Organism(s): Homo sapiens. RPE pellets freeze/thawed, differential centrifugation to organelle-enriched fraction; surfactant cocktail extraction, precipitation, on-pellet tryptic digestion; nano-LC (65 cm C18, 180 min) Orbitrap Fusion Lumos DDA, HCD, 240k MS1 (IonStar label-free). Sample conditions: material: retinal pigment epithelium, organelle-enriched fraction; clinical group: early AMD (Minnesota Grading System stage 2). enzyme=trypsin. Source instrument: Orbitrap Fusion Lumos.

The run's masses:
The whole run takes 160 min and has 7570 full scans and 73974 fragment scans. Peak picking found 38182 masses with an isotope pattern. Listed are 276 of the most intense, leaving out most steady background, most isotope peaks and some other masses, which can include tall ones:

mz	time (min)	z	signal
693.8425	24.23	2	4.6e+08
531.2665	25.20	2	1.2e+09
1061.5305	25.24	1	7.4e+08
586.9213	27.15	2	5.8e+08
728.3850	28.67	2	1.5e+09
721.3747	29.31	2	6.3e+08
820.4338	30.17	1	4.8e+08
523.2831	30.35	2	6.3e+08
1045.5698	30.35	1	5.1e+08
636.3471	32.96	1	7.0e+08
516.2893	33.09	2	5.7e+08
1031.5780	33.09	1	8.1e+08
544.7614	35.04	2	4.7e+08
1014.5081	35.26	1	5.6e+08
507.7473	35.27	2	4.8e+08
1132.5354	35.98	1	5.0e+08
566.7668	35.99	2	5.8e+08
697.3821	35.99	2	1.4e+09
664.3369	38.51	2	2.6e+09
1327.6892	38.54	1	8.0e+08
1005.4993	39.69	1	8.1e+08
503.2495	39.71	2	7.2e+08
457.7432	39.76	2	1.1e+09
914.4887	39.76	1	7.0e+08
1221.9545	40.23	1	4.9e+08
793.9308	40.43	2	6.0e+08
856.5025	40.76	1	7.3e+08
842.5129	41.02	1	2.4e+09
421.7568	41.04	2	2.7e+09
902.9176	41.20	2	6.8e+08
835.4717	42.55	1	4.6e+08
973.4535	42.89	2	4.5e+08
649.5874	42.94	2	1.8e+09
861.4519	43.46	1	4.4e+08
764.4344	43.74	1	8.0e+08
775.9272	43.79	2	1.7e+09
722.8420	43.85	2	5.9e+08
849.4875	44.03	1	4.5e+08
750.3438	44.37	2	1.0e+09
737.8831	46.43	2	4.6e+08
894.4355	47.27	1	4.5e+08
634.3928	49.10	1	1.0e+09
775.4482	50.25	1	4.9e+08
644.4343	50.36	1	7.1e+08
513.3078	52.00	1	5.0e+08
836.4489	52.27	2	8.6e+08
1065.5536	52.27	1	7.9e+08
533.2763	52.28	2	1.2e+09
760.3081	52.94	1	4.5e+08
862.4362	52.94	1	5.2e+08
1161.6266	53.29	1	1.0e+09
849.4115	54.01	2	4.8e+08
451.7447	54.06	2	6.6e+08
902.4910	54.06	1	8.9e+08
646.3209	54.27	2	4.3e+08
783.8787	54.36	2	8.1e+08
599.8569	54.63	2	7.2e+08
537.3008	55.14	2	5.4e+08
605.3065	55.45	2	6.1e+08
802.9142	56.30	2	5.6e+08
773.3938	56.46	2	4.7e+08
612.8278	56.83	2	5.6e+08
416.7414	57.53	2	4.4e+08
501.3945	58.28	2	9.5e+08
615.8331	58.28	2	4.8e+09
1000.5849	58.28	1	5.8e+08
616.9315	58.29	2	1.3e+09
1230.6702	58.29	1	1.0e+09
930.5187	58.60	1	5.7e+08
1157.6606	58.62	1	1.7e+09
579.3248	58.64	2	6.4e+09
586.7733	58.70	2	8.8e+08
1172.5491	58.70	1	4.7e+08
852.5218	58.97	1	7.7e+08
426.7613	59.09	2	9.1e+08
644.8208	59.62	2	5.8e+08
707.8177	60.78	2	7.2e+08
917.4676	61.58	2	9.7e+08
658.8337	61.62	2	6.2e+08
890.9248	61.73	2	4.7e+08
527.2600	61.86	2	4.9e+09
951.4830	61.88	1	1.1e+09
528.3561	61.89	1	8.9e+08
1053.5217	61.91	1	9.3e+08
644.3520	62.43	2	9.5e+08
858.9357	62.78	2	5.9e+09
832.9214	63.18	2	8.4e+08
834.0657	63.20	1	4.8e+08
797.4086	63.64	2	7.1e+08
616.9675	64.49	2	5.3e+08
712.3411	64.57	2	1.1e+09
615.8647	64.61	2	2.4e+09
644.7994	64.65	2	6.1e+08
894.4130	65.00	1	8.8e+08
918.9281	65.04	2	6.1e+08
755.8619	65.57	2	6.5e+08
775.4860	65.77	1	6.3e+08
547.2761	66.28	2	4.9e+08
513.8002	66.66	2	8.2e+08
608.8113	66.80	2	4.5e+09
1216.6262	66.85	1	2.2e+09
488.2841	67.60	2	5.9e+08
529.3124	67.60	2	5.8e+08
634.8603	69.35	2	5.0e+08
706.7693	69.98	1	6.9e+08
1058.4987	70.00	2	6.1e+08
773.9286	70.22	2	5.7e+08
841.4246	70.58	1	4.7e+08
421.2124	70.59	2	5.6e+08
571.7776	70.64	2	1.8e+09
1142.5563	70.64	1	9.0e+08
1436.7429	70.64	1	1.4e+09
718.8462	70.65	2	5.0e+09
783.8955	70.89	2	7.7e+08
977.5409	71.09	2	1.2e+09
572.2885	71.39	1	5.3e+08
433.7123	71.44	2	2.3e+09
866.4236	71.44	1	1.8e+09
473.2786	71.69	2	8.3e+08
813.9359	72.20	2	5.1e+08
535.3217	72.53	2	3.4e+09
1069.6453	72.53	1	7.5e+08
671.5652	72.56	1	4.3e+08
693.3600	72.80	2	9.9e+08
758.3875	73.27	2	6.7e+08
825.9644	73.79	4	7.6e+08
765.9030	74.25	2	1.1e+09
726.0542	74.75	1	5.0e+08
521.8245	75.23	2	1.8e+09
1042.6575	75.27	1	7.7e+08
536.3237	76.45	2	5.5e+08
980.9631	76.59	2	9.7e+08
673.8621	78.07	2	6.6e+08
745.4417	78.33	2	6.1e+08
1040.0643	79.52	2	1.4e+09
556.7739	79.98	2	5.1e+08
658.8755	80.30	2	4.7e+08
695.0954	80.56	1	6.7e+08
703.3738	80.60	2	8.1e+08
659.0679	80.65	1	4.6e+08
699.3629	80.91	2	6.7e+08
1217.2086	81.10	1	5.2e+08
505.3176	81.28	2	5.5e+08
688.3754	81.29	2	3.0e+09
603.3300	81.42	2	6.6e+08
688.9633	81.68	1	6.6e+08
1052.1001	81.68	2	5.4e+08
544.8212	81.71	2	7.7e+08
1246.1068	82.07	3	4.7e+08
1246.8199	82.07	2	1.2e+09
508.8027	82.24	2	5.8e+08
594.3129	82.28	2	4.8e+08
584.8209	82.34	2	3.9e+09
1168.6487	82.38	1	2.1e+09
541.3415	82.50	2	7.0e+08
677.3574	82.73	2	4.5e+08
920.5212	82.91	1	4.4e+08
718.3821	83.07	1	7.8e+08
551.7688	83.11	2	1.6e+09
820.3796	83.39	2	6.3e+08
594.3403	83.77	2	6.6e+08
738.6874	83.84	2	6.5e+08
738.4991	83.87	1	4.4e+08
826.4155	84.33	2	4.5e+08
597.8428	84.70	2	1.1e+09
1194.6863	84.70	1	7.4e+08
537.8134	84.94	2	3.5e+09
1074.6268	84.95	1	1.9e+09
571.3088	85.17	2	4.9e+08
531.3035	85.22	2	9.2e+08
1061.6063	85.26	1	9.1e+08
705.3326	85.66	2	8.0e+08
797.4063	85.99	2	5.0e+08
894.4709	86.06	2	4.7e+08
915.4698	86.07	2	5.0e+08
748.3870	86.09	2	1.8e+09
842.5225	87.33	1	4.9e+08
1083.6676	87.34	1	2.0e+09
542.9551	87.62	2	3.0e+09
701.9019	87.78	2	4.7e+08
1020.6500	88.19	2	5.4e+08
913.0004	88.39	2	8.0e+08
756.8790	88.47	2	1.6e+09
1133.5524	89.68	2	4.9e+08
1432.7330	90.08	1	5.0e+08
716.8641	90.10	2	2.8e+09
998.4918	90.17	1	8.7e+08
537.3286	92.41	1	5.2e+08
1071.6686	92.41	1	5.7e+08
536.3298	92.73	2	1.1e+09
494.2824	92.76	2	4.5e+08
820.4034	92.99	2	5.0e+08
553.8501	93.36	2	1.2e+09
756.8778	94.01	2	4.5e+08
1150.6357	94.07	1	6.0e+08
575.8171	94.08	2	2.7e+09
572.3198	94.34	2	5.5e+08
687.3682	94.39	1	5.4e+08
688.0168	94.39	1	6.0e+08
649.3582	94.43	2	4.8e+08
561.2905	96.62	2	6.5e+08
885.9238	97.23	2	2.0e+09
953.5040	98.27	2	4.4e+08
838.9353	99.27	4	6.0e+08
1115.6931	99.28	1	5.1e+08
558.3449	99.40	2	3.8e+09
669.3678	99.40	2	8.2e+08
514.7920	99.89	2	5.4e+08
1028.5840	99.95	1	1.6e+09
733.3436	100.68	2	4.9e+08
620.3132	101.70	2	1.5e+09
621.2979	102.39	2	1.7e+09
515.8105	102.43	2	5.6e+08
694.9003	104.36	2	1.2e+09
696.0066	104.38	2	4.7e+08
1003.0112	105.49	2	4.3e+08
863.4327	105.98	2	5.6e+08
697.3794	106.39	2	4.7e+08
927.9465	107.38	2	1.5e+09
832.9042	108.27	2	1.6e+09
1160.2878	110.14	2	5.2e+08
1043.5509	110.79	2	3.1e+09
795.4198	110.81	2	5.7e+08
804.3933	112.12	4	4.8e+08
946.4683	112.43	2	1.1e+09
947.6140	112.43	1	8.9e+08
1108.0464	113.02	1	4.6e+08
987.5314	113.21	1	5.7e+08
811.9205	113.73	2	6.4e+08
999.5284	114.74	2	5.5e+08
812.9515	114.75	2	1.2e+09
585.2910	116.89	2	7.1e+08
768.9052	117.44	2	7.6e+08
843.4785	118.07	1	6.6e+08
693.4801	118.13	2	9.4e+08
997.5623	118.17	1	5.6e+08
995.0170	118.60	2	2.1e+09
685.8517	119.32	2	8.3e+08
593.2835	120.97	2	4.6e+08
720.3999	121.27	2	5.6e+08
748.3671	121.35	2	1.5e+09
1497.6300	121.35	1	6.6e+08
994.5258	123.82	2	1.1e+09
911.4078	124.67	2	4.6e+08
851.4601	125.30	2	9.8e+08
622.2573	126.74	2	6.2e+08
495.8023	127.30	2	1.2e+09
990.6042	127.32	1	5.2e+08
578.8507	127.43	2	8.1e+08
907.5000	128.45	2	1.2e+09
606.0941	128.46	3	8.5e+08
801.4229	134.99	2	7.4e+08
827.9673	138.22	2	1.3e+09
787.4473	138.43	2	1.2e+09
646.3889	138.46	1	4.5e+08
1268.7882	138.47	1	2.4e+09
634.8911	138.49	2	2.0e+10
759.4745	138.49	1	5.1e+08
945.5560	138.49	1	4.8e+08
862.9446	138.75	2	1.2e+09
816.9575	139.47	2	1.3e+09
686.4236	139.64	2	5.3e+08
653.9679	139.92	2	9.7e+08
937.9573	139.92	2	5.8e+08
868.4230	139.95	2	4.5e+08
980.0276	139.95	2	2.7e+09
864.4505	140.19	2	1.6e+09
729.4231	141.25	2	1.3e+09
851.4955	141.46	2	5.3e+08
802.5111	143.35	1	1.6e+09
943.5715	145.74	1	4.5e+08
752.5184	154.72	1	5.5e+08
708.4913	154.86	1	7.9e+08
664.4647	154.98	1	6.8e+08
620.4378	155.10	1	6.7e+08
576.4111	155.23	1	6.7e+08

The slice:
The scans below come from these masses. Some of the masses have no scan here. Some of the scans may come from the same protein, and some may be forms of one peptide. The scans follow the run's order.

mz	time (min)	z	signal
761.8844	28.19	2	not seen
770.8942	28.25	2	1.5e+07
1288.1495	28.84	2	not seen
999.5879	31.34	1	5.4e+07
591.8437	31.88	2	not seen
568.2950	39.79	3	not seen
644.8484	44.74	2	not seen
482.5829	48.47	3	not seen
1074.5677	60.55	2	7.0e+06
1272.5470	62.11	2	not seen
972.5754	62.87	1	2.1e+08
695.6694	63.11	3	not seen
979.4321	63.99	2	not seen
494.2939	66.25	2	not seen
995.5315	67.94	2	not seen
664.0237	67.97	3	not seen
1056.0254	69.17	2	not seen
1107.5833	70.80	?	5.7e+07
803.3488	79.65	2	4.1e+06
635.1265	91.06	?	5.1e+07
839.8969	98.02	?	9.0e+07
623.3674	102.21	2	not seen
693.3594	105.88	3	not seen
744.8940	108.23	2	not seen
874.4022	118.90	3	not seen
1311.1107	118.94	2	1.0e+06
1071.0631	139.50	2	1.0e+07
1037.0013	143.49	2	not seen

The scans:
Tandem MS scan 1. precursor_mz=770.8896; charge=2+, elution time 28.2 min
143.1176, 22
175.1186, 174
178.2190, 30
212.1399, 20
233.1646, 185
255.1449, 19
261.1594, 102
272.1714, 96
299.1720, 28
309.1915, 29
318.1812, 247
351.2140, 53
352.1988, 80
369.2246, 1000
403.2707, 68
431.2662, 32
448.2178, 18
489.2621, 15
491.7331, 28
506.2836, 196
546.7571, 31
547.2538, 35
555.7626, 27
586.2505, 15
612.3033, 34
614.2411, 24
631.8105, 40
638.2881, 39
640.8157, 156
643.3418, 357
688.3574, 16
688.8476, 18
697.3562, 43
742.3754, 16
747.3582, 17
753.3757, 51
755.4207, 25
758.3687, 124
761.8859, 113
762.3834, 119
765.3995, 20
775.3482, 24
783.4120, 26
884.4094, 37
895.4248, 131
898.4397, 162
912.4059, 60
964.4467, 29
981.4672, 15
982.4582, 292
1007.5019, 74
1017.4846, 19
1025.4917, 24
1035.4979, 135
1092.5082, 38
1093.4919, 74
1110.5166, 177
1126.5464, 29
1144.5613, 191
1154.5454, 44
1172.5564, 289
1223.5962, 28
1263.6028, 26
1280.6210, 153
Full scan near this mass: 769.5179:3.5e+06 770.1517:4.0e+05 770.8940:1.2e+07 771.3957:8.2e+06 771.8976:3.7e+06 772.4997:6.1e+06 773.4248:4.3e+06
Identified fragments: 175.1186 -> y1; 233.1646 -> a2; 255.1449 -> y2-NH3; 261.1594 -> b2; 272.1714 -> y2; 299.1720 -> int. GLQ; 318.1812 -> b3; 351.2140 -> y3-H2O; 352.1988 -> y3-NH3; 369.2246 -> y3; 403.2707 -> a4; 431.2662 -> b4; 448.2178 -> y7++; 491.7331 -> y8++; 506.2836 -> y4; 546.7571 -> y9-H2O++; 547.2538 -> y9-NH3++; 555.7626 -> y9++; 612.3033 -> y10++; 631.8105 -> y11-H2O++; 640.8157 -> y11++; 643.3418 -> y5; 688.3574 -> y12-H2O++; 688.8476 -> y12-NH3++; 697.3562 -> y12++; 755.4207 -> a7; 758.3687 -> y6; 761.8859 -> precursor-H2O++; 762.3834 -> precursor-NH3++; 765.3995 -> b7-H2O; 783.4120 -> b7; 895.4248 -> y7; 898.4397 -> b8; 964.4467 -> y8-H2O; 982.4582 -> y8; 1007.5019 -> a9; 1017.4846 -> b9-H2O; 1035.4979 -> b9; 1092.5082 -> y9-H2O; 1093.4919 -> y9-NH3; 1110.5166 -> y9; 1144.5613 -> a10; 1154.5454 -> b10-H2O; 1172.5564 -> b10; 1223.5962 -> y10; 1263.6028 -> y11-NH3; 1280.6210 -> y11
Putative peptide: FLGLQSHDHHPPR
How sure: near certain
Close rivals: none
From: Bestrophin-1 (BEST1, O76090)

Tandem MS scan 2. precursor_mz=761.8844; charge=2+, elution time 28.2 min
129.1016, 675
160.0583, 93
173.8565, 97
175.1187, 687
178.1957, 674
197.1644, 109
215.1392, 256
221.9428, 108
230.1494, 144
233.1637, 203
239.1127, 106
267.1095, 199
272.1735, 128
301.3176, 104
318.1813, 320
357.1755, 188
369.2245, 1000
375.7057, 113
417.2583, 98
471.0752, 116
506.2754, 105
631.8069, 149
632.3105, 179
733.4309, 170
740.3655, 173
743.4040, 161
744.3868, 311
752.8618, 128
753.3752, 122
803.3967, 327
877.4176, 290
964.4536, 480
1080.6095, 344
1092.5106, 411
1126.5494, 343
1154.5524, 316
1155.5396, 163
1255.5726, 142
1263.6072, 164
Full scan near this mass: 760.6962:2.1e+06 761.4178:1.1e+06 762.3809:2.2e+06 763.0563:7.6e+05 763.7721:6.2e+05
Against scan 1, the neutral mass is about 18.01 Da lighter. Recurring here: scan 1's b3, y1, y2, y3 and y4. Shifted by that mass: scan 1's b10 to 1154.5524, y6 to 740.3655, y7 to 877.4176, y8 to 964.4536, y9 to 1092.5106.
Identified fragments: 175.1187 -> y1; 233.1637 -> a2; 272.1735 -> y2; 318.1813 -> b3; 369.2245 -> y3; 506.2754 -> y4; 631.8069 -> y11++; 632.3105 -> y11++ isotope; 740.3655 -> y6; 753.3752 -> precursor-NH3++; 877.4176 -> y7; 964.4536 -> y8; 1092.5106 -> y9; 1126.5494 -> a10; 1154.5524 -> b10
Putative peptide: FLGLQSHD(-h2o)HHPPR
How sure: very likely
Close rivals: none
From: Bestrophin-1 (BEST1, O76090)

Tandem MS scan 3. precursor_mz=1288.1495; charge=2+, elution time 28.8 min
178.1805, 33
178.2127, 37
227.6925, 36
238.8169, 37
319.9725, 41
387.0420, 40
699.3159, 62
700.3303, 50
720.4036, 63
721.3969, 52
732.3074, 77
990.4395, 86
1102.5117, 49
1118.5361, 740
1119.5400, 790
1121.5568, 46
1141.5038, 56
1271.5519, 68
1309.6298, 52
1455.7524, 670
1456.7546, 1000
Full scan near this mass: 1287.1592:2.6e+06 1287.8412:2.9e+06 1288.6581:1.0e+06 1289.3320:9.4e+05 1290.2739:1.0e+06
Identified fragments: nothing assigned
Putative peptide: no peptide assigned

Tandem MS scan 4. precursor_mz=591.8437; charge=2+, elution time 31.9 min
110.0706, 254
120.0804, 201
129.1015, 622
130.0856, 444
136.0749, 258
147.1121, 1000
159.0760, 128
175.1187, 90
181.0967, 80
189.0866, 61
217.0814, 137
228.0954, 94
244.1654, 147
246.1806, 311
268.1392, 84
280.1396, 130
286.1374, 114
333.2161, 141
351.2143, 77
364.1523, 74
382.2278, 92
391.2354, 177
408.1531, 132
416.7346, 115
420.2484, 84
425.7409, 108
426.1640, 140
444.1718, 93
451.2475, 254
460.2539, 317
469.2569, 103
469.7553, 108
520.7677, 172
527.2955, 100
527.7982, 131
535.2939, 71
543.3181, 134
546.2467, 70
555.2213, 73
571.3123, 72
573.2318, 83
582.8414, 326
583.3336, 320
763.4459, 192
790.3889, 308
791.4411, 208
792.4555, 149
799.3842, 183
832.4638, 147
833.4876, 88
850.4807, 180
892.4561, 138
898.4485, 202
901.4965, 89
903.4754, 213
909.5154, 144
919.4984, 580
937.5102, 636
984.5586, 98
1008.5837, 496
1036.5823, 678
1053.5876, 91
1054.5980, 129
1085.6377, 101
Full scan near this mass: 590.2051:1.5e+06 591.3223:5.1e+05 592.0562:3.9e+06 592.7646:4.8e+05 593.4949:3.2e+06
Identified fragments: 129.1015 -> y1-H2O; 130.0856 -> y1-NH3; 147.1121 -> y1; 159.0760 -> int. AS; 246.1806 -> y2; 333.2161 -> y3; 351.2143 -> b3; 382.2278 -> b7++; 416.7346 -> y8++; 420.2484 -> y4; 425.7409 -> b8++; 460.2539 -> b9-H2O++; 469.2569 -> b9++; 469.7553 -> b9++ isotope; 543.3181 -> y10++; 582.8414 -> precursor-H2O++; 583.3336 -> precursor-NH3++; 763.4459 -> b7; 832.4638 -> y8; 850.4807 -> b8; 909.5154 -> a9; 919.4984 -> b9-H2O; 937.5102 -> b9; 1008.5837 -> a10; 1036.5823 -> b10; 1085.6377 -> y10
Putative peptide: PPRIEVASSVK
How sure: near certain
Close rivals: none
From: Sarcoplasmic/endoplasmic reticulum calcium ATPase 2 (ATP2A2, P16615)

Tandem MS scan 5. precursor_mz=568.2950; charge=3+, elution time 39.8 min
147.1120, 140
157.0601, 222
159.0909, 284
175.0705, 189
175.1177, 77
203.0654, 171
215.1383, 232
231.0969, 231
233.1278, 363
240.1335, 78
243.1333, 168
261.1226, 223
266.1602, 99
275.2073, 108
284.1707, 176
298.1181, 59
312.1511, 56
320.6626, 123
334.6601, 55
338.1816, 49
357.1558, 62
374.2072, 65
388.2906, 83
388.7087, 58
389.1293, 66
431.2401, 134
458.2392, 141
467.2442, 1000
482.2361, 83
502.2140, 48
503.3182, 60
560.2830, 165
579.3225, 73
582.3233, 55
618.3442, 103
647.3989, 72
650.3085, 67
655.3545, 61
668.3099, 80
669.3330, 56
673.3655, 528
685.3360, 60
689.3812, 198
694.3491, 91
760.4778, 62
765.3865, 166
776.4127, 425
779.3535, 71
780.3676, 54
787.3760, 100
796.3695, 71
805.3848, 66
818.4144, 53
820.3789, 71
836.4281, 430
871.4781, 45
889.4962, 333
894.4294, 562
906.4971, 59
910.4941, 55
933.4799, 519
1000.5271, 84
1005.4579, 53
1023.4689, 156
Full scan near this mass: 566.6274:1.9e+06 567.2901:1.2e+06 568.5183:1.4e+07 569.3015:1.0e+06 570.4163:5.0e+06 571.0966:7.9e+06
Identified fragments: 147.1120 -> y1; 159.0909 -> immonium W; 240.1335 -> b2-H2O; 275.2073 -> y2; 334.6601 -> b5-H2O++; 388.2906 -> y3; 388.7087 -> y7++; 389.1293 -> int. SADD; 482.2361 -> b4-H2O; 503.3182 -> y4; 618.3442 -> y5; 668.3099 -> b5-H2O; 689.3812 -> y6; 776.4127 -> y7; 796.3695 -> b6-H2O; 871.4781 -> y8-H2O; 889.4962 -> y8; 1000.5271 -> y9-NH3
Putative peptide: EKNQWQLSADDLKK
How sure: near certain
Close rivals: none
From: 2',3'-cyclic-nucleotide 3'-phosphodiesterase (CNP, P09543)

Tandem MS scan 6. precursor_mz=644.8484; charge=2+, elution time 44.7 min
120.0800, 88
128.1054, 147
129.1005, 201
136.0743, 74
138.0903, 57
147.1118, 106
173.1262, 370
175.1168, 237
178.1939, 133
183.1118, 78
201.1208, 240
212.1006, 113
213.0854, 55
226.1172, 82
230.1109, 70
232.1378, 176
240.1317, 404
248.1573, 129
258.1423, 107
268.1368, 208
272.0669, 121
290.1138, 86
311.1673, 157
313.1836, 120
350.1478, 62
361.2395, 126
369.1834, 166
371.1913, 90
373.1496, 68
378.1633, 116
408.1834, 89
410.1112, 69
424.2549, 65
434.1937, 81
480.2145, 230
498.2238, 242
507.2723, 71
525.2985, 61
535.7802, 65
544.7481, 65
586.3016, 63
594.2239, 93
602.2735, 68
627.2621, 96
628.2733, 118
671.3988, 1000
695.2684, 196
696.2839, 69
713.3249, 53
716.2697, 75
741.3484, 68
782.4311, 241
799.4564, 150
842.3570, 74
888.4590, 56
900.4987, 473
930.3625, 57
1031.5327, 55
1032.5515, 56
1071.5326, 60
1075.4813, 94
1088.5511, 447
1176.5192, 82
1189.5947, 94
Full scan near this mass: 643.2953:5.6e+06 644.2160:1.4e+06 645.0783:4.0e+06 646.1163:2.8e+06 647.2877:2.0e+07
Identified fragments: 129.1005 -> y1-H2O; 147.1118 -> y1; 173.1262 -> a2; 183.1118 -> b2-H2O; 201.1208 -> b2; 212.1006 -> int. PN; 226.1172 -> int. QP; 230.1109 -> int. TQ; 240.1317 -> b3-H2O; 248.1573 -> y2; 258.1423 -> b3; 290.1138 -> int. TGM; 311.1673 -> int. PNV; 361.2395 -> y3; 507.2723 -> y9-H2O++; 525.2985 -> int. PNVLT; 535.7802 -> y10-H2O++; 586.3016 -> y11-H2O++; 671.3988 -> y6; 782.4311 -> y7-NH3; 799.4564 -> y7; 900.4987 -> y8; 1031.5327 -> y9; 1071.5326 -> y10-NH3
Putative peptide: VTGMTQPNVLTK
How sure: near certain
Close rivals: none
From: A-kinase anchor protein 6 (AKAP6, Q13023)

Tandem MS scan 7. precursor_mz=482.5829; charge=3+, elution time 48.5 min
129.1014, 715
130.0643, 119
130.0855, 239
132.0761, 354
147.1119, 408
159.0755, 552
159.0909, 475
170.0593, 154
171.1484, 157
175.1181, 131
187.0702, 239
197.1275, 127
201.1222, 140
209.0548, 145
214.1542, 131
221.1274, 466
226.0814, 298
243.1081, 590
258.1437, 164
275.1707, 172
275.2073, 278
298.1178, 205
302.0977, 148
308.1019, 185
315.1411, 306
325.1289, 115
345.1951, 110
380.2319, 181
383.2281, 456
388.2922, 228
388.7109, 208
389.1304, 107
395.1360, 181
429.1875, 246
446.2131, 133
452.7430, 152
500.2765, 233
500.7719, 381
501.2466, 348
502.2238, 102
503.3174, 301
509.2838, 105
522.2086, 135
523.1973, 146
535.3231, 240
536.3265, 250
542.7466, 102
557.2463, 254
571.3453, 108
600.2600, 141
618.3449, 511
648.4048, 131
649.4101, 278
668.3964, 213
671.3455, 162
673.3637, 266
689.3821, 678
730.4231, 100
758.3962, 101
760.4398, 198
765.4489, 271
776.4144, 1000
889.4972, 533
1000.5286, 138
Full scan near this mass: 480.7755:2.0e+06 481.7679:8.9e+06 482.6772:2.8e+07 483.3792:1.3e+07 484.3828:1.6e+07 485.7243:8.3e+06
Against scan 5, the neutral mass is about 257.14 Da lighter. The peaks in common include scan 5's y2, y3, y4, y5, y6, y7, y7++ and y8.
Identified fragments: 129.1014 -> y1-H2O; 130.0855 -> y1-NH3; 147.1119 -> y1; 159.0755 -> int. SA; 159.0909 -> immonium W; 187.0702 -> int. AD; 201.1222 -> int. LS; 226.0814 -> b2-NH3; 243.1081 -> b2; 275.2073 -> y2; 302.0977 -> int. ADD; 345.1951 -> y6++; 388.2922 -> y3; 388.7109 -> y7++; 389.1304 -> int. SADD; 429.1875 -> b3; 500.2765 -> y9-H2O++; 500.7719 -> y9-NH3++; 503.3174 -> y4; 509.2838 -> y9++; 557.2463 -> b4; 618.3449 -> y5; 689.3821 -> y6; 758.3962 -> y7-H2O; 776.4144 -> y7; 889.4972 -> y8; 1000.5286 -> y9-NH3
Putative peptide: NQWQLSADDLKK
How sure: near certain
Close rivals: none
From: 2',3'-cyclic-nucleotide 3'-phosphodiesterase (CNP, P09543)

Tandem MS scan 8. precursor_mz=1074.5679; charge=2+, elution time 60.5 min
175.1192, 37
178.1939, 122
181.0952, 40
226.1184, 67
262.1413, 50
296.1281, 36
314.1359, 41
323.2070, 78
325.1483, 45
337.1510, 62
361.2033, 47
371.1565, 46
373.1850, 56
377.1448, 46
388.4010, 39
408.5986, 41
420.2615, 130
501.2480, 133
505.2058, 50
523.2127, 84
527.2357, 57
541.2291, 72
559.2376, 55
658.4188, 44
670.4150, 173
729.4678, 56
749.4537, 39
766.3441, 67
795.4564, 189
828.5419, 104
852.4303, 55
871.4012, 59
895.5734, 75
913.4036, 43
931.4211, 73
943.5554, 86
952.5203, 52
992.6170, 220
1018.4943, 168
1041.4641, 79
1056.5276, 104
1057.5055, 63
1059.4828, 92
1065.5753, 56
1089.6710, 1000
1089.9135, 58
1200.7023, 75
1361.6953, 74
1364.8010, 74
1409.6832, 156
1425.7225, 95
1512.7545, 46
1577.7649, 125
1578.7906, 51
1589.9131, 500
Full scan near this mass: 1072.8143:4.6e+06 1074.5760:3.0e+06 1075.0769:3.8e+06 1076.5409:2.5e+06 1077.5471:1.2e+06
Identified fragments: 226.1184 -> int. QP; 262.1413 -> y2; 296.1281 -> int. PSE-H2O; 314.1359 -> int. PSE; 323.2070 -> int. PPK; 325.1483 -> b4-H2O; 371.1565 -> int. GPSE; 420.2615 -> int. PPPK; 501.2480 -> int. PGAFQ; 541.2291 -> b6-H2O; 559.2376 -> b6; 670.4150 -> y6; 766.3441 -> b9-H2O; 795.4564 -> y15++; 895.5734 -> y8; 913.4036 -> b10-H2O; 931.4211 -> b10; 992.6170 -> y9; 1041.4641 -> b11-H2O; 1059.4828 -> b11; 1065.5753 -> precursor-H2O++; 1089.6710 -> y10; 1200.7023 -> y11-NH3; 1364.8010 -> y12; 1589.9131 -> y15
Putative peptide: STGPSEPGAFQPPPKPVIVDK
How sure: very likely
Close rivals: none
From: Large ribosomal subunit protein bL19m (MRPL19, P49406)

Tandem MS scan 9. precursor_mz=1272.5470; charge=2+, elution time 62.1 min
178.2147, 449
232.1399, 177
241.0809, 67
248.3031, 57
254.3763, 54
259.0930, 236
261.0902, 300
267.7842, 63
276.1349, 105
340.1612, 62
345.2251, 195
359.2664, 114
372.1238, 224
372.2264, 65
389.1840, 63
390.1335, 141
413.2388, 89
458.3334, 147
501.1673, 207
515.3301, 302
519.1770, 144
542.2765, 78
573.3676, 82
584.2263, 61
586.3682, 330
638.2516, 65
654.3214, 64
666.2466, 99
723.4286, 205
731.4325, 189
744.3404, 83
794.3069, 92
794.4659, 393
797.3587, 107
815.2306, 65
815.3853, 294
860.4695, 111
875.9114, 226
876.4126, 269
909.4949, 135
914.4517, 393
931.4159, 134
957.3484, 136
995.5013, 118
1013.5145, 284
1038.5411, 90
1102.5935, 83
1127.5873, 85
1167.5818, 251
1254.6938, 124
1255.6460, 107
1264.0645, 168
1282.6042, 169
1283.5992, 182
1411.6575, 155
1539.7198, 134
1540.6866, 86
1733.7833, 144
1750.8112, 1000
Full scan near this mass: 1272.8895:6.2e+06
Identified fragments: 232.1399 -> y2; 241.0809 -> b2-H2O; 259.0930 -> b2; 261.0902 -> int. EM; 276.1349 -> int. FQ; 340.1612 -> int. QPN; 345.2251 -> y3; 372.1238 -> b3-H2O; 390.1335 -> b3; 501.1673 -> b4-H2O; 515.3301 -> y5; 519.1770 -> b4; 586.3682 -> y6; 638.2516 -> a5; 666.2466 -> b5; 723.4286 -> y7; 794.3069 -> b6; 794.4659 -> y8; 875.9114 -> y16++; 876.4126 -> y16++ isotope; 909.4949 -> y9; 931.4159 -> y17-NH3++; 1038.5411 -> y10; 1167.5818 -> y11; 1282.6042 -> y12; 1283.5992 -> y12 isotope; 1411.6575 -> y13; 1539.7198 -> y14; 1733.7833 -> y16-NH3; 1750.8112 -> y16
Putative peptide: EEMEFQPNQEDEEDAHAGIIGR
How sure: near certain
Close rivals: none
From: Bestrophin-1 (BEST1, O76090)

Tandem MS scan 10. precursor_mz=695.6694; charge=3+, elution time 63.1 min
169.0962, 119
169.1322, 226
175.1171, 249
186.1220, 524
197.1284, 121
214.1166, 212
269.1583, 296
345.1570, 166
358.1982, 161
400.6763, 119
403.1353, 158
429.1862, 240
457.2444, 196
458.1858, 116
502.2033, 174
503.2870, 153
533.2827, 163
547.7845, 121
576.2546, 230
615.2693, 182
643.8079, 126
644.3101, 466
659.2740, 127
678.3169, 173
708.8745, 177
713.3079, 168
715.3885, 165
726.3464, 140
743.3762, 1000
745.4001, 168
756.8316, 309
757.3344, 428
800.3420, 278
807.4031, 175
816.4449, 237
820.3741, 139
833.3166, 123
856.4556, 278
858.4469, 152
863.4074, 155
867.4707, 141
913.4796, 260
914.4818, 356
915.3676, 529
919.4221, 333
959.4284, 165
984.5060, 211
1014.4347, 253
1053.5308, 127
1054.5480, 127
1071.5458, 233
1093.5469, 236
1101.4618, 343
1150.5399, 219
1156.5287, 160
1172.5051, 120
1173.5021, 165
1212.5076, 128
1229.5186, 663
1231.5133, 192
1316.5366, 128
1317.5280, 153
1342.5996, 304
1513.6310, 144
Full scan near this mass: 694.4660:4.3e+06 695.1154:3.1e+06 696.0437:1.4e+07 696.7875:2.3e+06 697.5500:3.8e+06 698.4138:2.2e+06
Identified fragments: 269.1583 -> y2; 400.6763 -> y6++; 403.1353 -> int. NC(cam)Q; 429.1862 -> y3; 457.2444 -> b8++; 458.1858 -> y7++; 502.2033 -> int. NC(cam)QV; 576.2546 -> y4; 615.2693 -> y11++; 644.3101 -> b5; 678.3169 -> b13-NH3++; 713.3079 -> y5; 726.3464 -> b6-NH3; 743.3762 -> b6; 800.3420 -> y6; 856.4556 -> b7; 913.4796 -> b8; 915.3676 -> y7; 984.5060 -> b9; 1014.4347 -> y8; 1053.5308 -> b10-H2O; 1071.5458 -> b10; 1101.4618 -> y9; 1172.5051 -> y10; 1173.5021 -> y10 isotope; 1229.5186 -> y11; 1342.5996 -> y12
Putative peptide: KLNC(cam)QVIGASVDSHFC(cam)HL
How sure: near certain
Close rivals: none
From: Peroxiredoxin-1 (PRDX1, Q06830)

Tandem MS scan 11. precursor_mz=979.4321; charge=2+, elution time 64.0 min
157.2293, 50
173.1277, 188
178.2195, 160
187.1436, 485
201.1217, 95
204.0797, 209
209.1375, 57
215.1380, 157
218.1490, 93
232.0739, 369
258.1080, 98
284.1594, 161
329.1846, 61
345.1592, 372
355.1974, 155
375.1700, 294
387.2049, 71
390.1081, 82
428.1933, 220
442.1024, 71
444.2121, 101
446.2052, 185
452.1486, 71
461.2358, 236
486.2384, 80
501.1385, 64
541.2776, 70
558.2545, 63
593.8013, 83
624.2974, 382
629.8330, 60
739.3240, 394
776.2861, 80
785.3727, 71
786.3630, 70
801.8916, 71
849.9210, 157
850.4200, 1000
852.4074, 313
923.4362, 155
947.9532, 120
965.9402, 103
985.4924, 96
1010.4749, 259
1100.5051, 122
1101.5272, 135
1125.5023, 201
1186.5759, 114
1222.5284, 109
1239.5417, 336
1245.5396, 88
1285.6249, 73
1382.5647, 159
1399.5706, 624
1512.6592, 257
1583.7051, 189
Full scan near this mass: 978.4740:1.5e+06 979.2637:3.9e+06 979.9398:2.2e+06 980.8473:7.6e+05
Identified fragments: 187.1436 -> a2; 201.1217 -> y2-NH3; 204.0797 -> int. C(cam)A-CO; 215.1380 -> b2; 218.1490 -> y2; 232.0739 -> int. C(cam)A; 329.1846 -> y3-H2O; 345.1592 -> int. IC(cam)A; 375.1700 -> b3; 390.1081 -> int. C(cam)ND; 428.1933 -> b4-H2O; 444.2121 -> y4-NH3; 446.2052 -> b4; 461.2358 -> y4; 541.2776 -> b5-H2O; 624.2974 -> y5; 739.3240 -> y6; 852.4074 -> y7; 923.4362 -> y8; 1010.4749 -> y9; 1125.5023 -> y10; 1222.5284 -> y11-NH3; 1239.5417 -> y11; 1399.5706 -> y12; 1512.6592 -> y13; 1583.7051 -> y14
Putative peptide: TIC(cam)ALC(cam)NDSALDYNEAK
How sure: near certain
Close rivals: none
From: Sarcoplasmic/endoplasmic reticulum calcium ATPase 2 (ATP2A2, P16615) (or a close relative)

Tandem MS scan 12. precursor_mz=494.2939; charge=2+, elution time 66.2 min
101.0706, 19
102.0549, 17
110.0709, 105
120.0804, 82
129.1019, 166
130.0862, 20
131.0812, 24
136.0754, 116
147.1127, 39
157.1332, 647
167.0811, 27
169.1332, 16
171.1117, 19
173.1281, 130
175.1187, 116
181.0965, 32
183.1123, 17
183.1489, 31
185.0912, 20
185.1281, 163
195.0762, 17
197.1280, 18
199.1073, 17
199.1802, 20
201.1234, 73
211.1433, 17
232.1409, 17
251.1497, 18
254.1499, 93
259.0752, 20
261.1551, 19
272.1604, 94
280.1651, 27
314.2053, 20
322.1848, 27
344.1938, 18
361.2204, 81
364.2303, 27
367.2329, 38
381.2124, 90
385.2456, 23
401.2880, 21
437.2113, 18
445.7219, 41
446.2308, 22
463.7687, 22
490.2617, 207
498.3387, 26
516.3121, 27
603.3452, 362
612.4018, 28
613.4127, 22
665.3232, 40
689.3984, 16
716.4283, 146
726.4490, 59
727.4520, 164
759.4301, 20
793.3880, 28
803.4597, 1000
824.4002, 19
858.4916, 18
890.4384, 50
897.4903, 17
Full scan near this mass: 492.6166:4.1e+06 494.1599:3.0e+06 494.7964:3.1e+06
Identified fragments: 102.0549 -> immonium E; 157.1332 -> a2; 173.1281 -> int. IS-CO; 175.1187 -> y1; 183.1123 -> int. IS-H2O; 185.1281 -> b2; 201.1234 -> int. IS; 254.1499 -> b3-H2O; 272.1604 -> b3; 314.2053 -> int. ISL; 344.1938 -> y3-NH3; 361.2204 -> y3; 367.2329 -> b4-H2O; 385.2456 -> b4; 490.2617 -> y4; 603.3452 -> y5; 716.4283 -> y6; 803.4597 -> y7
Putative peptide: AISLIESVR
How sure: near certain
Close rivals: none
From: Cytoplasmic dynein 1 heavy chain 1 (DYNC1H1, Q14204)

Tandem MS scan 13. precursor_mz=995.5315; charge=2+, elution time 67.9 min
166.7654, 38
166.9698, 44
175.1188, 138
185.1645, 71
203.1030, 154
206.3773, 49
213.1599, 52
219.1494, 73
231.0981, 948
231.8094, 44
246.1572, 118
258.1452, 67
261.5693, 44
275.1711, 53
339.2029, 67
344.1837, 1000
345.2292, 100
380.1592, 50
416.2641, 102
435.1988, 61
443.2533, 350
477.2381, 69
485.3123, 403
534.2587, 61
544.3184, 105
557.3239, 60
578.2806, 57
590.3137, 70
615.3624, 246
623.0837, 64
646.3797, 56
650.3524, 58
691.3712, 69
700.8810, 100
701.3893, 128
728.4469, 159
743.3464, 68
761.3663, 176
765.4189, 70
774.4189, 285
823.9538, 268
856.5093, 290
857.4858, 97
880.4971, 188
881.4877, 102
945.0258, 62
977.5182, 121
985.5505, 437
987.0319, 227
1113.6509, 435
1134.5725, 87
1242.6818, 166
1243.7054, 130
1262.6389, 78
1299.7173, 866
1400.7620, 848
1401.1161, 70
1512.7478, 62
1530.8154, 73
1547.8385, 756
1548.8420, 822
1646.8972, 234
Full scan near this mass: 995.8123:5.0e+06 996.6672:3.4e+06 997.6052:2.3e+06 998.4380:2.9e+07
Identified fragments: 175.1188 -> y1; 185.1645 -> int. IV-CO; 203.1030 -> a2; 213.1599 -> int. IV; 231.0981 -> b2; 246.1572 -> y2; 258.1452 -> int. EK; 344.1837 -> b3; 345.2292 -> y3; 416.2641 -> y4; 443.2533 -> b4; 544.3184 -> y5; 557.3239 -> y10++; 590.3137 -> b5; 615.3624 -> y6; 650.3524 -> y12++; 691.3712 -> b6; 700.8810 -> y13++; 728.4469 -> y7; 765.4189 -> y14-H2O++; 774.4189 -> y14++; 823.9538 -> y15++; 856.5093 -> y8; 880.4971 -> y16++; 945.0258 -> y17++; 985.5505 -> y9; 987.0319 -> precursor-NH3++; 1113.6509 -> y10; 1134.5725 -> b10; 1242.6818 -> y11; 1262.6389 -> b11; 1299.7173 -> y12; 1400.7620 -> y13; 1530.8154 -> y14-NH3; 1547.8385 -> y14; 1548.8420 -> y14 isotope; 1646.8972 -> y15
Putative peptide: TEIVFTGEKEQLAQAVAR
How sure: near certain
Close rivals: none
From: Vigilin (HDLBP, Q00341)

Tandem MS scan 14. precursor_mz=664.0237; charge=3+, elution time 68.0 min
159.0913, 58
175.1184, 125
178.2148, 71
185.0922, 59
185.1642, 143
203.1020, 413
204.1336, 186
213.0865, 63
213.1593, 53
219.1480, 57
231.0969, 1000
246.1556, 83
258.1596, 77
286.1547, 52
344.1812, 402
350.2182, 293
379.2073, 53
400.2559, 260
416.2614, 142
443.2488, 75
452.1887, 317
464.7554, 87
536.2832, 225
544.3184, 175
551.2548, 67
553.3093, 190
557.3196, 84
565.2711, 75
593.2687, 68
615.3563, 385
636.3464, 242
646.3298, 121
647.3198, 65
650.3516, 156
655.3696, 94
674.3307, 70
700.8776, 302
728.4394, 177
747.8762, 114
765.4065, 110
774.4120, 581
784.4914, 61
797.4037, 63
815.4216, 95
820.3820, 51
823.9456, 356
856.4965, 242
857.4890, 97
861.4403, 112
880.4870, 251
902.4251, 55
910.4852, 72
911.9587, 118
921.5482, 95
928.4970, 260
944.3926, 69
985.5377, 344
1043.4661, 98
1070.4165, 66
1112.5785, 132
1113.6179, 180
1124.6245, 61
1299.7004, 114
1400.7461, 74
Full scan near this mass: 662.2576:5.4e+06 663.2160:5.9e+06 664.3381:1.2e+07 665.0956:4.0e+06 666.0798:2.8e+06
The same neutral mass as scan 13, at another charge and at about the same time. The peaks in common include that scan's y10++, y12, y12++, y13, y13++, y14++, y15++ and y16++.
Identified fragments: 175.1184 -> y1; 185.1642 -> int. IV-CO; 203.1020 -> a2; 213.0865 -> b2-H2O; 213.1593 -> int. IV; 231.0969 -> b2; 246.1556 -> y2; 344.1812 -> b3; 416.2614 -> y4; 443.2488 -> b4; 544.3184 -> y5; 557.3196 -> y10++; 615.3563 -> y6; 650.3516 -> y12++; 700.8776 -> y13++; 728.4394 -> y7; 765.4065 -> y14-H2O++; 774.4120 -> y14++; 823.9456 -> y15++; 856.4965 -> y8; 880.4870 -> y16++; 985.5377 -> y9; 1299.7004 -> y12; 1400.7461 -> y13
Putative peptide: TEIVFTGEKEQLAQAVAR
How sure: near certain
Close rivals: none
From: Vigilin (HDLBP, Q00341)

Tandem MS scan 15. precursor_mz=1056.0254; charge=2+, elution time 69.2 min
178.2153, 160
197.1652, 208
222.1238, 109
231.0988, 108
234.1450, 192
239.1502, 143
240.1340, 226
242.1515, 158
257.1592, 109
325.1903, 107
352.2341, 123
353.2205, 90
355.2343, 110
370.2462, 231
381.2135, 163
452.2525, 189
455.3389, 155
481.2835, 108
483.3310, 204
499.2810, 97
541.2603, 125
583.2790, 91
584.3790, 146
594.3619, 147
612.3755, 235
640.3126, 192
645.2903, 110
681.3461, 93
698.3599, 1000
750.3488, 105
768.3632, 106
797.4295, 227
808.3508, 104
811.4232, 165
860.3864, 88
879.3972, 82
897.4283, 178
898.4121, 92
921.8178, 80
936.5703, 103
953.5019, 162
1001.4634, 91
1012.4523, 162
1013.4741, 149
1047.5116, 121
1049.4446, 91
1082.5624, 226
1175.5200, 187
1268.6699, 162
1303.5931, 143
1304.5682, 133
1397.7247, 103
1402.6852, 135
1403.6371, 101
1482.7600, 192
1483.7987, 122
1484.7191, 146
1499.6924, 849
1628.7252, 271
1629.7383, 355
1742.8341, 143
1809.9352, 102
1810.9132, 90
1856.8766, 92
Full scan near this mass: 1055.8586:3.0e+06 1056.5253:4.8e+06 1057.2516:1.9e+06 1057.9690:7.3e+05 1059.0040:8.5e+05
Identified fragments: 234.1450 -> y2; 239.1502 -> b2-H2O; 240.1340 -> b2-NH3; 257.1592 -> b2; 325.1903 -> int. PVQ; 352.2341 -> b3-H2O; 353.2205 -> b3-NH3; 355.2343 -> int. QLI; 370.2462 -> b3; 381.2135 -> y3; 452.2525 -> y4; 455.3389 -> a4; 483.3310 -> b4; 584.3790 -> a5; 594.3619 -> b5-H2O; 612.3755 -> b5; 640.3126 -> y6; 750.3488 -> y13++; 768.3632 -> y7; 879.3972 -> y8-H2O; 897.4283 -> y8; 1012.4523 -> y9; 1047.5116 -> precursor-NH3++; 1175.5200 -> y10; 1499.6924 -> y13; 1628.7252 -> y14; 1629.7383 -> y14 isotope
Putative peptide: KQLIEPVQYDEQGMAFSK
How sure: near certain
Close rivals: none
From: Small ribosomal subunit protein uS9m (MRPS9, P82933)

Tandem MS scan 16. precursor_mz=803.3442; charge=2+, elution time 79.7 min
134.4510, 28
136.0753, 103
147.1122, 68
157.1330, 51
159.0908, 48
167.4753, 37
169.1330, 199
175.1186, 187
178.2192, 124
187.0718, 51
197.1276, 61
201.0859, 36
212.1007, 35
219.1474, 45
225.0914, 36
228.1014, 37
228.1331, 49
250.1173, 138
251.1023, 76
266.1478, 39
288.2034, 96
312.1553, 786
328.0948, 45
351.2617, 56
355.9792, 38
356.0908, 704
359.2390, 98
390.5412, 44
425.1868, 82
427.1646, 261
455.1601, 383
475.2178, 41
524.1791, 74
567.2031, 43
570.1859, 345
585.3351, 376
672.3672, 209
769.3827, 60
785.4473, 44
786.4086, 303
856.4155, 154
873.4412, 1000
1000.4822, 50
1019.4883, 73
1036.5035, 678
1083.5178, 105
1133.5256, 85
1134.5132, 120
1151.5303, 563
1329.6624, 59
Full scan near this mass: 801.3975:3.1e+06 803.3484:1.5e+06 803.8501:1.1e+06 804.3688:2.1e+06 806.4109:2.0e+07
Identified fragments: 136.0753 -> immonium Y; 169.1330 -> int. PV-CO; 175.1186 -> y1; 197.1276 -> int. PV; 201.0859 -> int. EA; 251.1023 -> int. YS; 288.2034 -> y2; 312.1553 -> int. DPV; 328.0948 -> a3; 356.0908 -> b3; 359.2390 -> y3; 427.1646 -> a4; 455.1601 -> b4; 475.2178 -> int. PVDY; 570.1859 -> b5; 585.3351 -> y5; 672.3672 -> y6; 769.3827 -> y7-NH3; 786.4086 -> y7; 856.4155 -> y8-NH3; 873.4412 -> y8; 1036.5035 -> y9; 1133.5256 -> y10-H2O; 1134.5132 -> y10-NH3; 1151.5303 -> y10
Putative peptide: C(pyrocam)DPVDYSNSPEALR
How sure: likely
Close rivals: none
From: Very long chain fatty acid elongase 1 (ELOVL1, Q9BW60), if the peptide is right

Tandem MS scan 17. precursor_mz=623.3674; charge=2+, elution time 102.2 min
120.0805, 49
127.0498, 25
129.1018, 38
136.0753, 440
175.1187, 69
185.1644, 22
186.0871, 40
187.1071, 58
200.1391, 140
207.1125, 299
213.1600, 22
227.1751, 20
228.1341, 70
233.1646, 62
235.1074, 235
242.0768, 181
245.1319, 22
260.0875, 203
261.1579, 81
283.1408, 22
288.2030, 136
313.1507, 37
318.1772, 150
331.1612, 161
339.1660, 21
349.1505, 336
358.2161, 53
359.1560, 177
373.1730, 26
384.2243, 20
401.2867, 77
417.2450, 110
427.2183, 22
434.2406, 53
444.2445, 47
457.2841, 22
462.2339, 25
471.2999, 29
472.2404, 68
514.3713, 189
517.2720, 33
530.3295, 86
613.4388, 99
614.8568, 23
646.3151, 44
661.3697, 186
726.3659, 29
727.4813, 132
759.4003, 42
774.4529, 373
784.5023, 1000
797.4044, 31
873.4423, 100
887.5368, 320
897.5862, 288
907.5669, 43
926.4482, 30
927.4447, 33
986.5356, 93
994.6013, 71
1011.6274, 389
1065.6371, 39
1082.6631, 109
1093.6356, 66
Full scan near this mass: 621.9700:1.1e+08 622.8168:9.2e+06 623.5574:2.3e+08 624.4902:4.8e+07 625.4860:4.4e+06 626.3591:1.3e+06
Identified fragments: 136.0753 -> immonium Y; 175.1187 -> y1; 185.1644 -> int. VL-CO; 186.0871 -> int. AN; 200.1391 -> int. NL-CO; 207.1125 -> a2; 213.1600 -> int. VL; 227.1751 -> int. LI; 228.1341 -> int. NL; 235.1074 -> b2; 288.2030 -> y2; 349.1505 -> b3; 384.2243 -> int. LGNV; 401.2867 -> y3; 434.2406 -> a4; 462.2339 -> b4; 514.3713 -> y4; 613.4388 -> y5; 614.8568 -> precursor-NH3++; 727.4813 -> y6; 784.5023 -> y7; 897.5862 -> y8; 994.6013 -> y9-NH3; 1011.6274 -> y9; 1065.6371 -> y10-NH3; 1082.6631 -> y10
Putative peptide: YANLGNVLILR
How sure: near certain
Close rivals: none
From: Bestrophin-1 (BEST1, O76090)
Likely also present: GSDVIIMLVGNK (2+, m/z 623.35): 260.0875 -> b3; 261.1579 -> y2; 318.1772 -> y3; 359.1560 -> b4; 417.2450 -> y4; 472.2404 -> b5; 530.3295 -> y5; 661.3697 -> y6; 774.4529 -> y7; 887.5368 -> y8

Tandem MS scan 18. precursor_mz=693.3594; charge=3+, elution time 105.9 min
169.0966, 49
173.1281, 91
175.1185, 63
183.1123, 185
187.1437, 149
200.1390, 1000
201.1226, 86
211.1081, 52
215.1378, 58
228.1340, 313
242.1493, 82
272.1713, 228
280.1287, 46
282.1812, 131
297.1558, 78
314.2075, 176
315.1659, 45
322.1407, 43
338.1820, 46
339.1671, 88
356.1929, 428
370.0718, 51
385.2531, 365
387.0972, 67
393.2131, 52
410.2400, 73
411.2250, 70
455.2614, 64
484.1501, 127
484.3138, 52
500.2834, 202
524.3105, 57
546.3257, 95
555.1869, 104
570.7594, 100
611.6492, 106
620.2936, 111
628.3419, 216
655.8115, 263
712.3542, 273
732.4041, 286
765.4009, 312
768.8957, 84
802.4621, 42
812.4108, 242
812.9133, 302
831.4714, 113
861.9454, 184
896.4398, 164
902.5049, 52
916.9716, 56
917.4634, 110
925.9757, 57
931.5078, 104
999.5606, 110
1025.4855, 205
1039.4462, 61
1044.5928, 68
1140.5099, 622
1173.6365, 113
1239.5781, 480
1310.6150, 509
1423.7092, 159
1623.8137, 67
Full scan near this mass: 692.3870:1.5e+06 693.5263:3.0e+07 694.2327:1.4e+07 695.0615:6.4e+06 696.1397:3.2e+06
Identified fragments: 173.1281 -> int. SL-CO; 175.1185 -> y1; 183.1123 -> int. SL-H2O; 200.1390 -> a2; 201.1226 -> int. SL; 211.1081 -> b2-NH3; 228.1340 -> b2; 242.1493 -> int. LQ; 272.1713 -> y2; 297.1558 -> int. QVS-H2O; 314.2075 -> int. SLL; 315.1659 -> int. QVS; 338.1820 -> b3-H2O; 339.1671 -> b3-NH3; 356.1929 -> b3; 385.2531 -> y3; 455.2614 -> b4; 500.2834 -> y4; 570.7594 -> y9++; 620.2936 -> y10++; 628.3419 -> y5; 655.8115 -> y11++; 712.3542 -> y12++; 765.4009 -> y6; 768.8957 -> y13++; 812.4108 -> y14++; 812.9133 -> y14++ isotope; 861.9454 -> y15++; 896.4398 -> y7; 916.9716 -> y16-H2O++; 917.4634 -> y16-NH3++; 925.9757 -> y16++; 1025.4855 -> y8; 1140.5099 -> y9; 1239.5781 -> y10; 1310.6150 -> y11; 1423.7092 -> y12; 1623.8137 -> y14
Putative peptide: NLQVSLLAVDEMHQDLPR
How sure: near certain
Close rivals: none
From: Bestrophin-1 (BEST1, O76090)

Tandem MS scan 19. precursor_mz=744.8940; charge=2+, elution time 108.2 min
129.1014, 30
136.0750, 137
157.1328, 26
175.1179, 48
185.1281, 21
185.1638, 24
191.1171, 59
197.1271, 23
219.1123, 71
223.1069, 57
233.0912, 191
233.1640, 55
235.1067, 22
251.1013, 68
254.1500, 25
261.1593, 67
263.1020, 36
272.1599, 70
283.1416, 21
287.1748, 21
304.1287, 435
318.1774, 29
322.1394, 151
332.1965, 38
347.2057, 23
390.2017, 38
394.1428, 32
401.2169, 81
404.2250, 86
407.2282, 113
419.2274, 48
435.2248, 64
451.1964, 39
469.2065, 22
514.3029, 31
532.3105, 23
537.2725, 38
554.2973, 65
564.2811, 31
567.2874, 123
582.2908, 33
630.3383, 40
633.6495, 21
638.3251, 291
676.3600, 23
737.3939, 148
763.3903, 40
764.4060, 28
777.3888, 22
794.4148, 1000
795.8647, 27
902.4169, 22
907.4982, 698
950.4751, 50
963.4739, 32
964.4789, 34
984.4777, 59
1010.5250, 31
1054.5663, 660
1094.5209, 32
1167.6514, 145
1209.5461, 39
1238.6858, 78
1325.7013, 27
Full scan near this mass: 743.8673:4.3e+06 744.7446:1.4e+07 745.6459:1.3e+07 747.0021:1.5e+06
Identified fragments: 136.0750 -> immonium Y; 157.1328 -> int. AL-CO; 175.1179 -> y1; 185.1281 -> int. AL; 223.1069 -> a2; 233.0912 -> b2-H2O; 233.1640 -> int. LF-CO; 235.1067 -> int. AY; 251.1013 -> b2; 254.1500 -> int. SAL-H2O; 261.1593 -> int. LF; 272.1599 -> int. SAL; 304.1287 -> b3-H2O; 322.1394 -> b3; 332.1965 -> int. ALF; 347.2057 -> y3; 404.2250 -> y4; 407.2282 -> a4; 419.2274 -> int. SALF; 435.2248 -> b4; 554.2973 -> a5; 564.2811 -> b5-H2O; 567.2874 -> y5; 582.2908 -> b5; 638.3251 -> y6; 737.3939 -> y7; 777.3888 -> y8-NH3; 794.4148 -> y8; 907.4982 -> y9; 1054.5663 -> y10; 1167.6514 -> y11; 1238.6858 -> y12
Putative peptide: YSALFLGVAYGATR
How sure: near certain
Close rivals: none
From: ATP synthase F(0) complex subunit e, mitochondrial (ATP5ME, P56385)

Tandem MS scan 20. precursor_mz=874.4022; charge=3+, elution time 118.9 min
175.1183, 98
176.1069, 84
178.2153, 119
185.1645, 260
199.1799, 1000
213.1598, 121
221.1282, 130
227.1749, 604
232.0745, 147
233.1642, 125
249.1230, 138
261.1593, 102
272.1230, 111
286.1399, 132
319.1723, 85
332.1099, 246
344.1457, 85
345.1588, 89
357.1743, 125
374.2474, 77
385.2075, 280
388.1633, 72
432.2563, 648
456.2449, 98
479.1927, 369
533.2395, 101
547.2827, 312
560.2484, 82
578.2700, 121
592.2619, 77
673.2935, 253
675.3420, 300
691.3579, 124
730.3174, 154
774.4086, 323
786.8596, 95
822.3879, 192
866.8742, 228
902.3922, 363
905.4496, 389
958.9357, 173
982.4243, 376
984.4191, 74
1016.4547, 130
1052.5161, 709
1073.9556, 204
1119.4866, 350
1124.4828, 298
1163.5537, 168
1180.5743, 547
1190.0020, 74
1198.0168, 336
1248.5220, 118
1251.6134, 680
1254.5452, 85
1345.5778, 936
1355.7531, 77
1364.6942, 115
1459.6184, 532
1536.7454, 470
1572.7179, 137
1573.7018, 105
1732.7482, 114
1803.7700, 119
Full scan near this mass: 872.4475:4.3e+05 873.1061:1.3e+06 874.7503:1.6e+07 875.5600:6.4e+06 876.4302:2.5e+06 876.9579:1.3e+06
Identified fragments: 175.1183 -> y1; 185.1645 -> int. LV-CO; 199.1799 -> a2; 213.1598 -> int. LV; 221.1282 -> int. FT-CO; 227.1749 -> b2; 232.0745 -> int. AC(cam); 233.1642 -> int. LF-CO; 249.1230 -> int. FT; 261.1593 -> int. LF; 319.1723 -> y3; 332.1099 -> int. TDD; 344.1457 -> int. DDI; 345.1588 -> int. IAC(cam); 374.2474 -> b3; 388.1633 -> int. C(cam)IN; 560.2484 -> y9++; 578.2700 -> y5; 673.2935 -> y11++; 691.3579 -> y6; 730.3174 -> y12++; 786.8596 -> y13++; 822.3879 -> y7; 866.8742 -> y14++; 902.3922 -> y15++; 958.9357 -> y16++; 982.4243 -> y8; 1016.4547 -> y17++; 1073.9556 -> y18++; 1119.4866 -> y9; 1124.4828 -> y19++; 1198.0168 -> y20++; 1248.5220 -> y10; 1254.5452 -> y21++; 1345.5778 -> y11; 1459.6184 -> y12; 1572.7179 -> y13; 1732.7482 -> y14; 1803.7700 -> y15
Putative peptide: ILFTDDIAC(cam)INPEHC(cam)MLVC(cam)GSR
How sure: near certain
Close rivals: none
From: Sodium/myo-inositol cotransporter (SLC5A3, P53794)

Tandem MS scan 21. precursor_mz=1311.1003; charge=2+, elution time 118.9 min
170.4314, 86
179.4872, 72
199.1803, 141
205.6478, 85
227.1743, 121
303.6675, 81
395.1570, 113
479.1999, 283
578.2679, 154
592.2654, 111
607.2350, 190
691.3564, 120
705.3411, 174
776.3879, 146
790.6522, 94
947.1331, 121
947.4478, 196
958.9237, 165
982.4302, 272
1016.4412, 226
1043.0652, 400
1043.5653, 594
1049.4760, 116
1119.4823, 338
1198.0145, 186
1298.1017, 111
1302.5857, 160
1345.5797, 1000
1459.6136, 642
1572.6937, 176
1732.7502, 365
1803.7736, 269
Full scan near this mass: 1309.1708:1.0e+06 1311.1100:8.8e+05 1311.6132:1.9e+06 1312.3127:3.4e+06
Same neutral mass as scan 20, at another charge and at about the same time. The peaks in common include scan 20's y11, y12, y13, y14, y15, y16++, y17++ and y20++.
Identified fragments: 199.1803 -> a2; 227.1743 -> b2; 479.1999 -> y4; 578.2679 -> y5; 691.3564 -> y6; 705.3411 -> b6; 958.9237 -> y16++; 982.4302 -> y8; 1016.4412 -> y17++; 1119.4823 -> y9; 1198.0145 -> y20++; 1302.5857 -> precursor-NH3++; 1345.5797 -> y11; 1459.6136 -> y12; 1572.6937 -> y13; 1732.7502 -> y14; 1803.7736 -> y15
Putative peptide: ILFTDDIAC(cam)INPEHC(cam)MLVC(cam)GSR
How sure: near certain
Close rivals: none
From: Sodium/myo-inositol cotransporter (SLC5A3, P53794)

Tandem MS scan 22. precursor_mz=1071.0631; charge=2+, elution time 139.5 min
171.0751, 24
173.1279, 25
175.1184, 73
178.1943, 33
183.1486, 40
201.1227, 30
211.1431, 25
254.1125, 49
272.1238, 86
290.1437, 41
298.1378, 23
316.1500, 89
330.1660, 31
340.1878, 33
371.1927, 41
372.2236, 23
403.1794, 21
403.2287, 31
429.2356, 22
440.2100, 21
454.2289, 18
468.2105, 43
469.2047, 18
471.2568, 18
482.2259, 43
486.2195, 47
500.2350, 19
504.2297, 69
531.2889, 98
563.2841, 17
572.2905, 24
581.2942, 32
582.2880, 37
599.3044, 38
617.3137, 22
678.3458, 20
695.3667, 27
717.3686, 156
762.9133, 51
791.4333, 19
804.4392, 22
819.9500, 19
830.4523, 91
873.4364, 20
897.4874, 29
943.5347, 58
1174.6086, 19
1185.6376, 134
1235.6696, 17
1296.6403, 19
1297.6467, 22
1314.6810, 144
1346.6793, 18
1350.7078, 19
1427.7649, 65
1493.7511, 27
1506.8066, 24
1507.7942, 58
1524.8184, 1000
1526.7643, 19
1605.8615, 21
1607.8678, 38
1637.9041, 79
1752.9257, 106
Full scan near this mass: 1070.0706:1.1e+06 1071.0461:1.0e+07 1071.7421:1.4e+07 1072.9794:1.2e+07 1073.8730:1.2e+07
Identified fragments: 171.0751 -> b2-H2O; 173.1279 -> int. TV-CO; 175.1184 -> y1; 183.1486 -> int. LP-CO; 201.1227 -> int. TV; 211.1431 -> int. LP; 272.1238 -> b3-H2O; 290.1437 -> y2; 298.1378 -> int. TVD-H2O; 316.1500 -> int. TVD; 340.1878 -> int. PIE; 371.1927 -> b4-H2O; 403.1794 -> int. STVD; 403.2287 -> y3; 429.2356 -> int. TVDL; 454.2289 -> int. PIEN; 486.2195 -> b5-H2O; 504.2297 -> b5; 531.2889 -> y4; 582.2880 -> int. PIENQ; 599.3044 -> b6-H2O; 617.3137 -> b6; 717.3686 -> y5; 762.9133 -> y12++; 830.4523 -> y6; 943.5347 -> y7; 1185.6376 -> y9; 1297.6467 -> y10-NH3; 1314.6810 -> y10; 1427.7649 -> y11; 1506.8066 -> y12-H2O; 1507.7942 -> y12-NH3; 1524.8184 -> y12; 1637.9041 -> y13; 1752.9257 -> y14
Putative peptide: TSTVDLPIENQLLWQIDR
How sure: near certain
Close rivals: none
From: Heat shock 70 kDa protein 4 (HSPA4, P34932)

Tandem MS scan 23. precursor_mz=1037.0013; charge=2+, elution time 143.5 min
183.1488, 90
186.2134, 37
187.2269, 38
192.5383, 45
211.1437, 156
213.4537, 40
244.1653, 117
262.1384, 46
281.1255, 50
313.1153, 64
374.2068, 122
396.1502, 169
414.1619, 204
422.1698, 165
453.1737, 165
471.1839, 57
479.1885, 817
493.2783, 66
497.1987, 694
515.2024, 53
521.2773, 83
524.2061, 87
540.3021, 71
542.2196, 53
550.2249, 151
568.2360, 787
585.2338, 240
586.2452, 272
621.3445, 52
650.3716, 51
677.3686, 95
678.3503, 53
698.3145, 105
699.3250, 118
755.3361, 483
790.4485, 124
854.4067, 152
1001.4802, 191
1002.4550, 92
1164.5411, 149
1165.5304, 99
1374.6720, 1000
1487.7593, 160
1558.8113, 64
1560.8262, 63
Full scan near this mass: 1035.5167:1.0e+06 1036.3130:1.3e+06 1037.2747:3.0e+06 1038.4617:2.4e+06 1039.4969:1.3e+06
Identified fragments: 183.1488 -> int. LP-CO; 211.1437 -> int. LP; 262.1384 -> y2; 313.1153 -> b4; 374.2068 -> int. PLY; 396.1502 -> b5-H2O; 414.1619 -> b5; 422.1698 -> y3; 497.1987 -> b6-H2O; 515.2024 -> b6; 521.2773 -> int. PLYF; 568.2360 -> b7-H2O; 585.2338 -> y4; 586.2452 -> b7; 677.3686 -> int. PLYFVG; 698.3145 -> y5; 699.3250 -> b8; 755.3361 -> y6; 854.4067 -> y7; 1001.4802 -> y8; 1164.5411 -> y9; 1374.6720 -> y11; 1487.7593 -> y12; 1558.8113 -> y13
Putative peptide: (pyro)-QSGGTTALPLYFVGLYC(cam)DK
How sure: near certain
Close rivals: none
From: Large ribosomal subunit protein mL44 (MRPL44, Q9H9J2)

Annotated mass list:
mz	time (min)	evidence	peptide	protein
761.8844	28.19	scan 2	FLGLQSHD(-h2o)HHPPR	BEST1
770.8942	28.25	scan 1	FLGLQSHDHHPPR	BEST1
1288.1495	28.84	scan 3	no label	-
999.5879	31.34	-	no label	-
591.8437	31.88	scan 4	PPRIEVASSVK	ATP2A2
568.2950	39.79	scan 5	EKNQWQLSADDLKK	CNP
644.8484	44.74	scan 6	VTGMTQPNVLTK	AKAP6
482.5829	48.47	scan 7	NQWQLSADDLKK	CNP
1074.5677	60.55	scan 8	STGPSEPGAFQPPPKPVIVDK	MRPL19
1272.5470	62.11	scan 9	EEMEFQPNQEDEEDAHAGIIGR	BEST1
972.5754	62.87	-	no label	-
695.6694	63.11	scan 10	KLNC(cam)QVIGASVDSHFC(cam)HL	PRDX1
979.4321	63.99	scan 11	TIC(cam)ALC(cam)NDSALDYNEAK	ATP2A2 (or a close relative)
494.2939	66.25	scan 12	AISLIESVR	DYNC1H1
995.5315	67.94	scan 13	TEIVFTGEKEQLAQAVAR	HDLBP
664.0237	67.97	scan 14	TEIVFTGEKEQLAQAVAR	HDLBP
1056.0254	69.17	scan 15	KQLIEPVQYDEQGMAFSK	MRPS9
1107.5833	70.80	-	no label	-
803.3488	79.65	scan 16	C(pyrocam)DPVDYSNSPEALR (uncertain)	ELOVL1, if the peptide is right
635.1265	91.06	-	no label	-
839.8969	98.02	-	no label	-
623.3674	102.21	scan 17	YANLGNVLILR	BEST1
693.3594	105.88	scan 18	NLQVSLLAVDEMHQDLPR	BEST1
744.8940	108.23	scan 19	YSALFLGVAYGATR	ATP5ME
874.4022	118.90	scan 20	ILFTDDIAC(cam)INPEHC(cam)MLVC(cam)GSR	SLC5A3
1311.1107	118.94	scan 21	ILFTDDIAC(cam)INPEHC(cam)MLVC(cam)GSR	SLC5A3
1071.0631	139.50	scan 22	TSTVDLPIENQLLWQIDR	HSPA4
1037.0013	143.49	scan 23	(pyro)-QSGGTTALPLYFVGLYC(cam)DK	MRPL44

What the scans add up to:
- Scans 1, 2, 9, 17 and 18: 4 peptides of Bestrophin-1 (BEST1, O76090). These scans cover residues 131-141, 314-331 and 371-405 of its 585 residues.
- Scans 4 and 11: 2 peptides of Sarcoplasmic/endoplasmic reticulum calcium ATPase 2 (ATP2A2, P16615). These scans cover residues 415-431 and 601-611 of its 1042 residues. 1 of the peptides could also come from a close relative.
- Scans 5 and 7: 2 peptides of 2',3'-cyclic-nucleotide 3'-phosphodiesterase (CNP, P09543). These scans cover residues 163-176 of its 421 residues.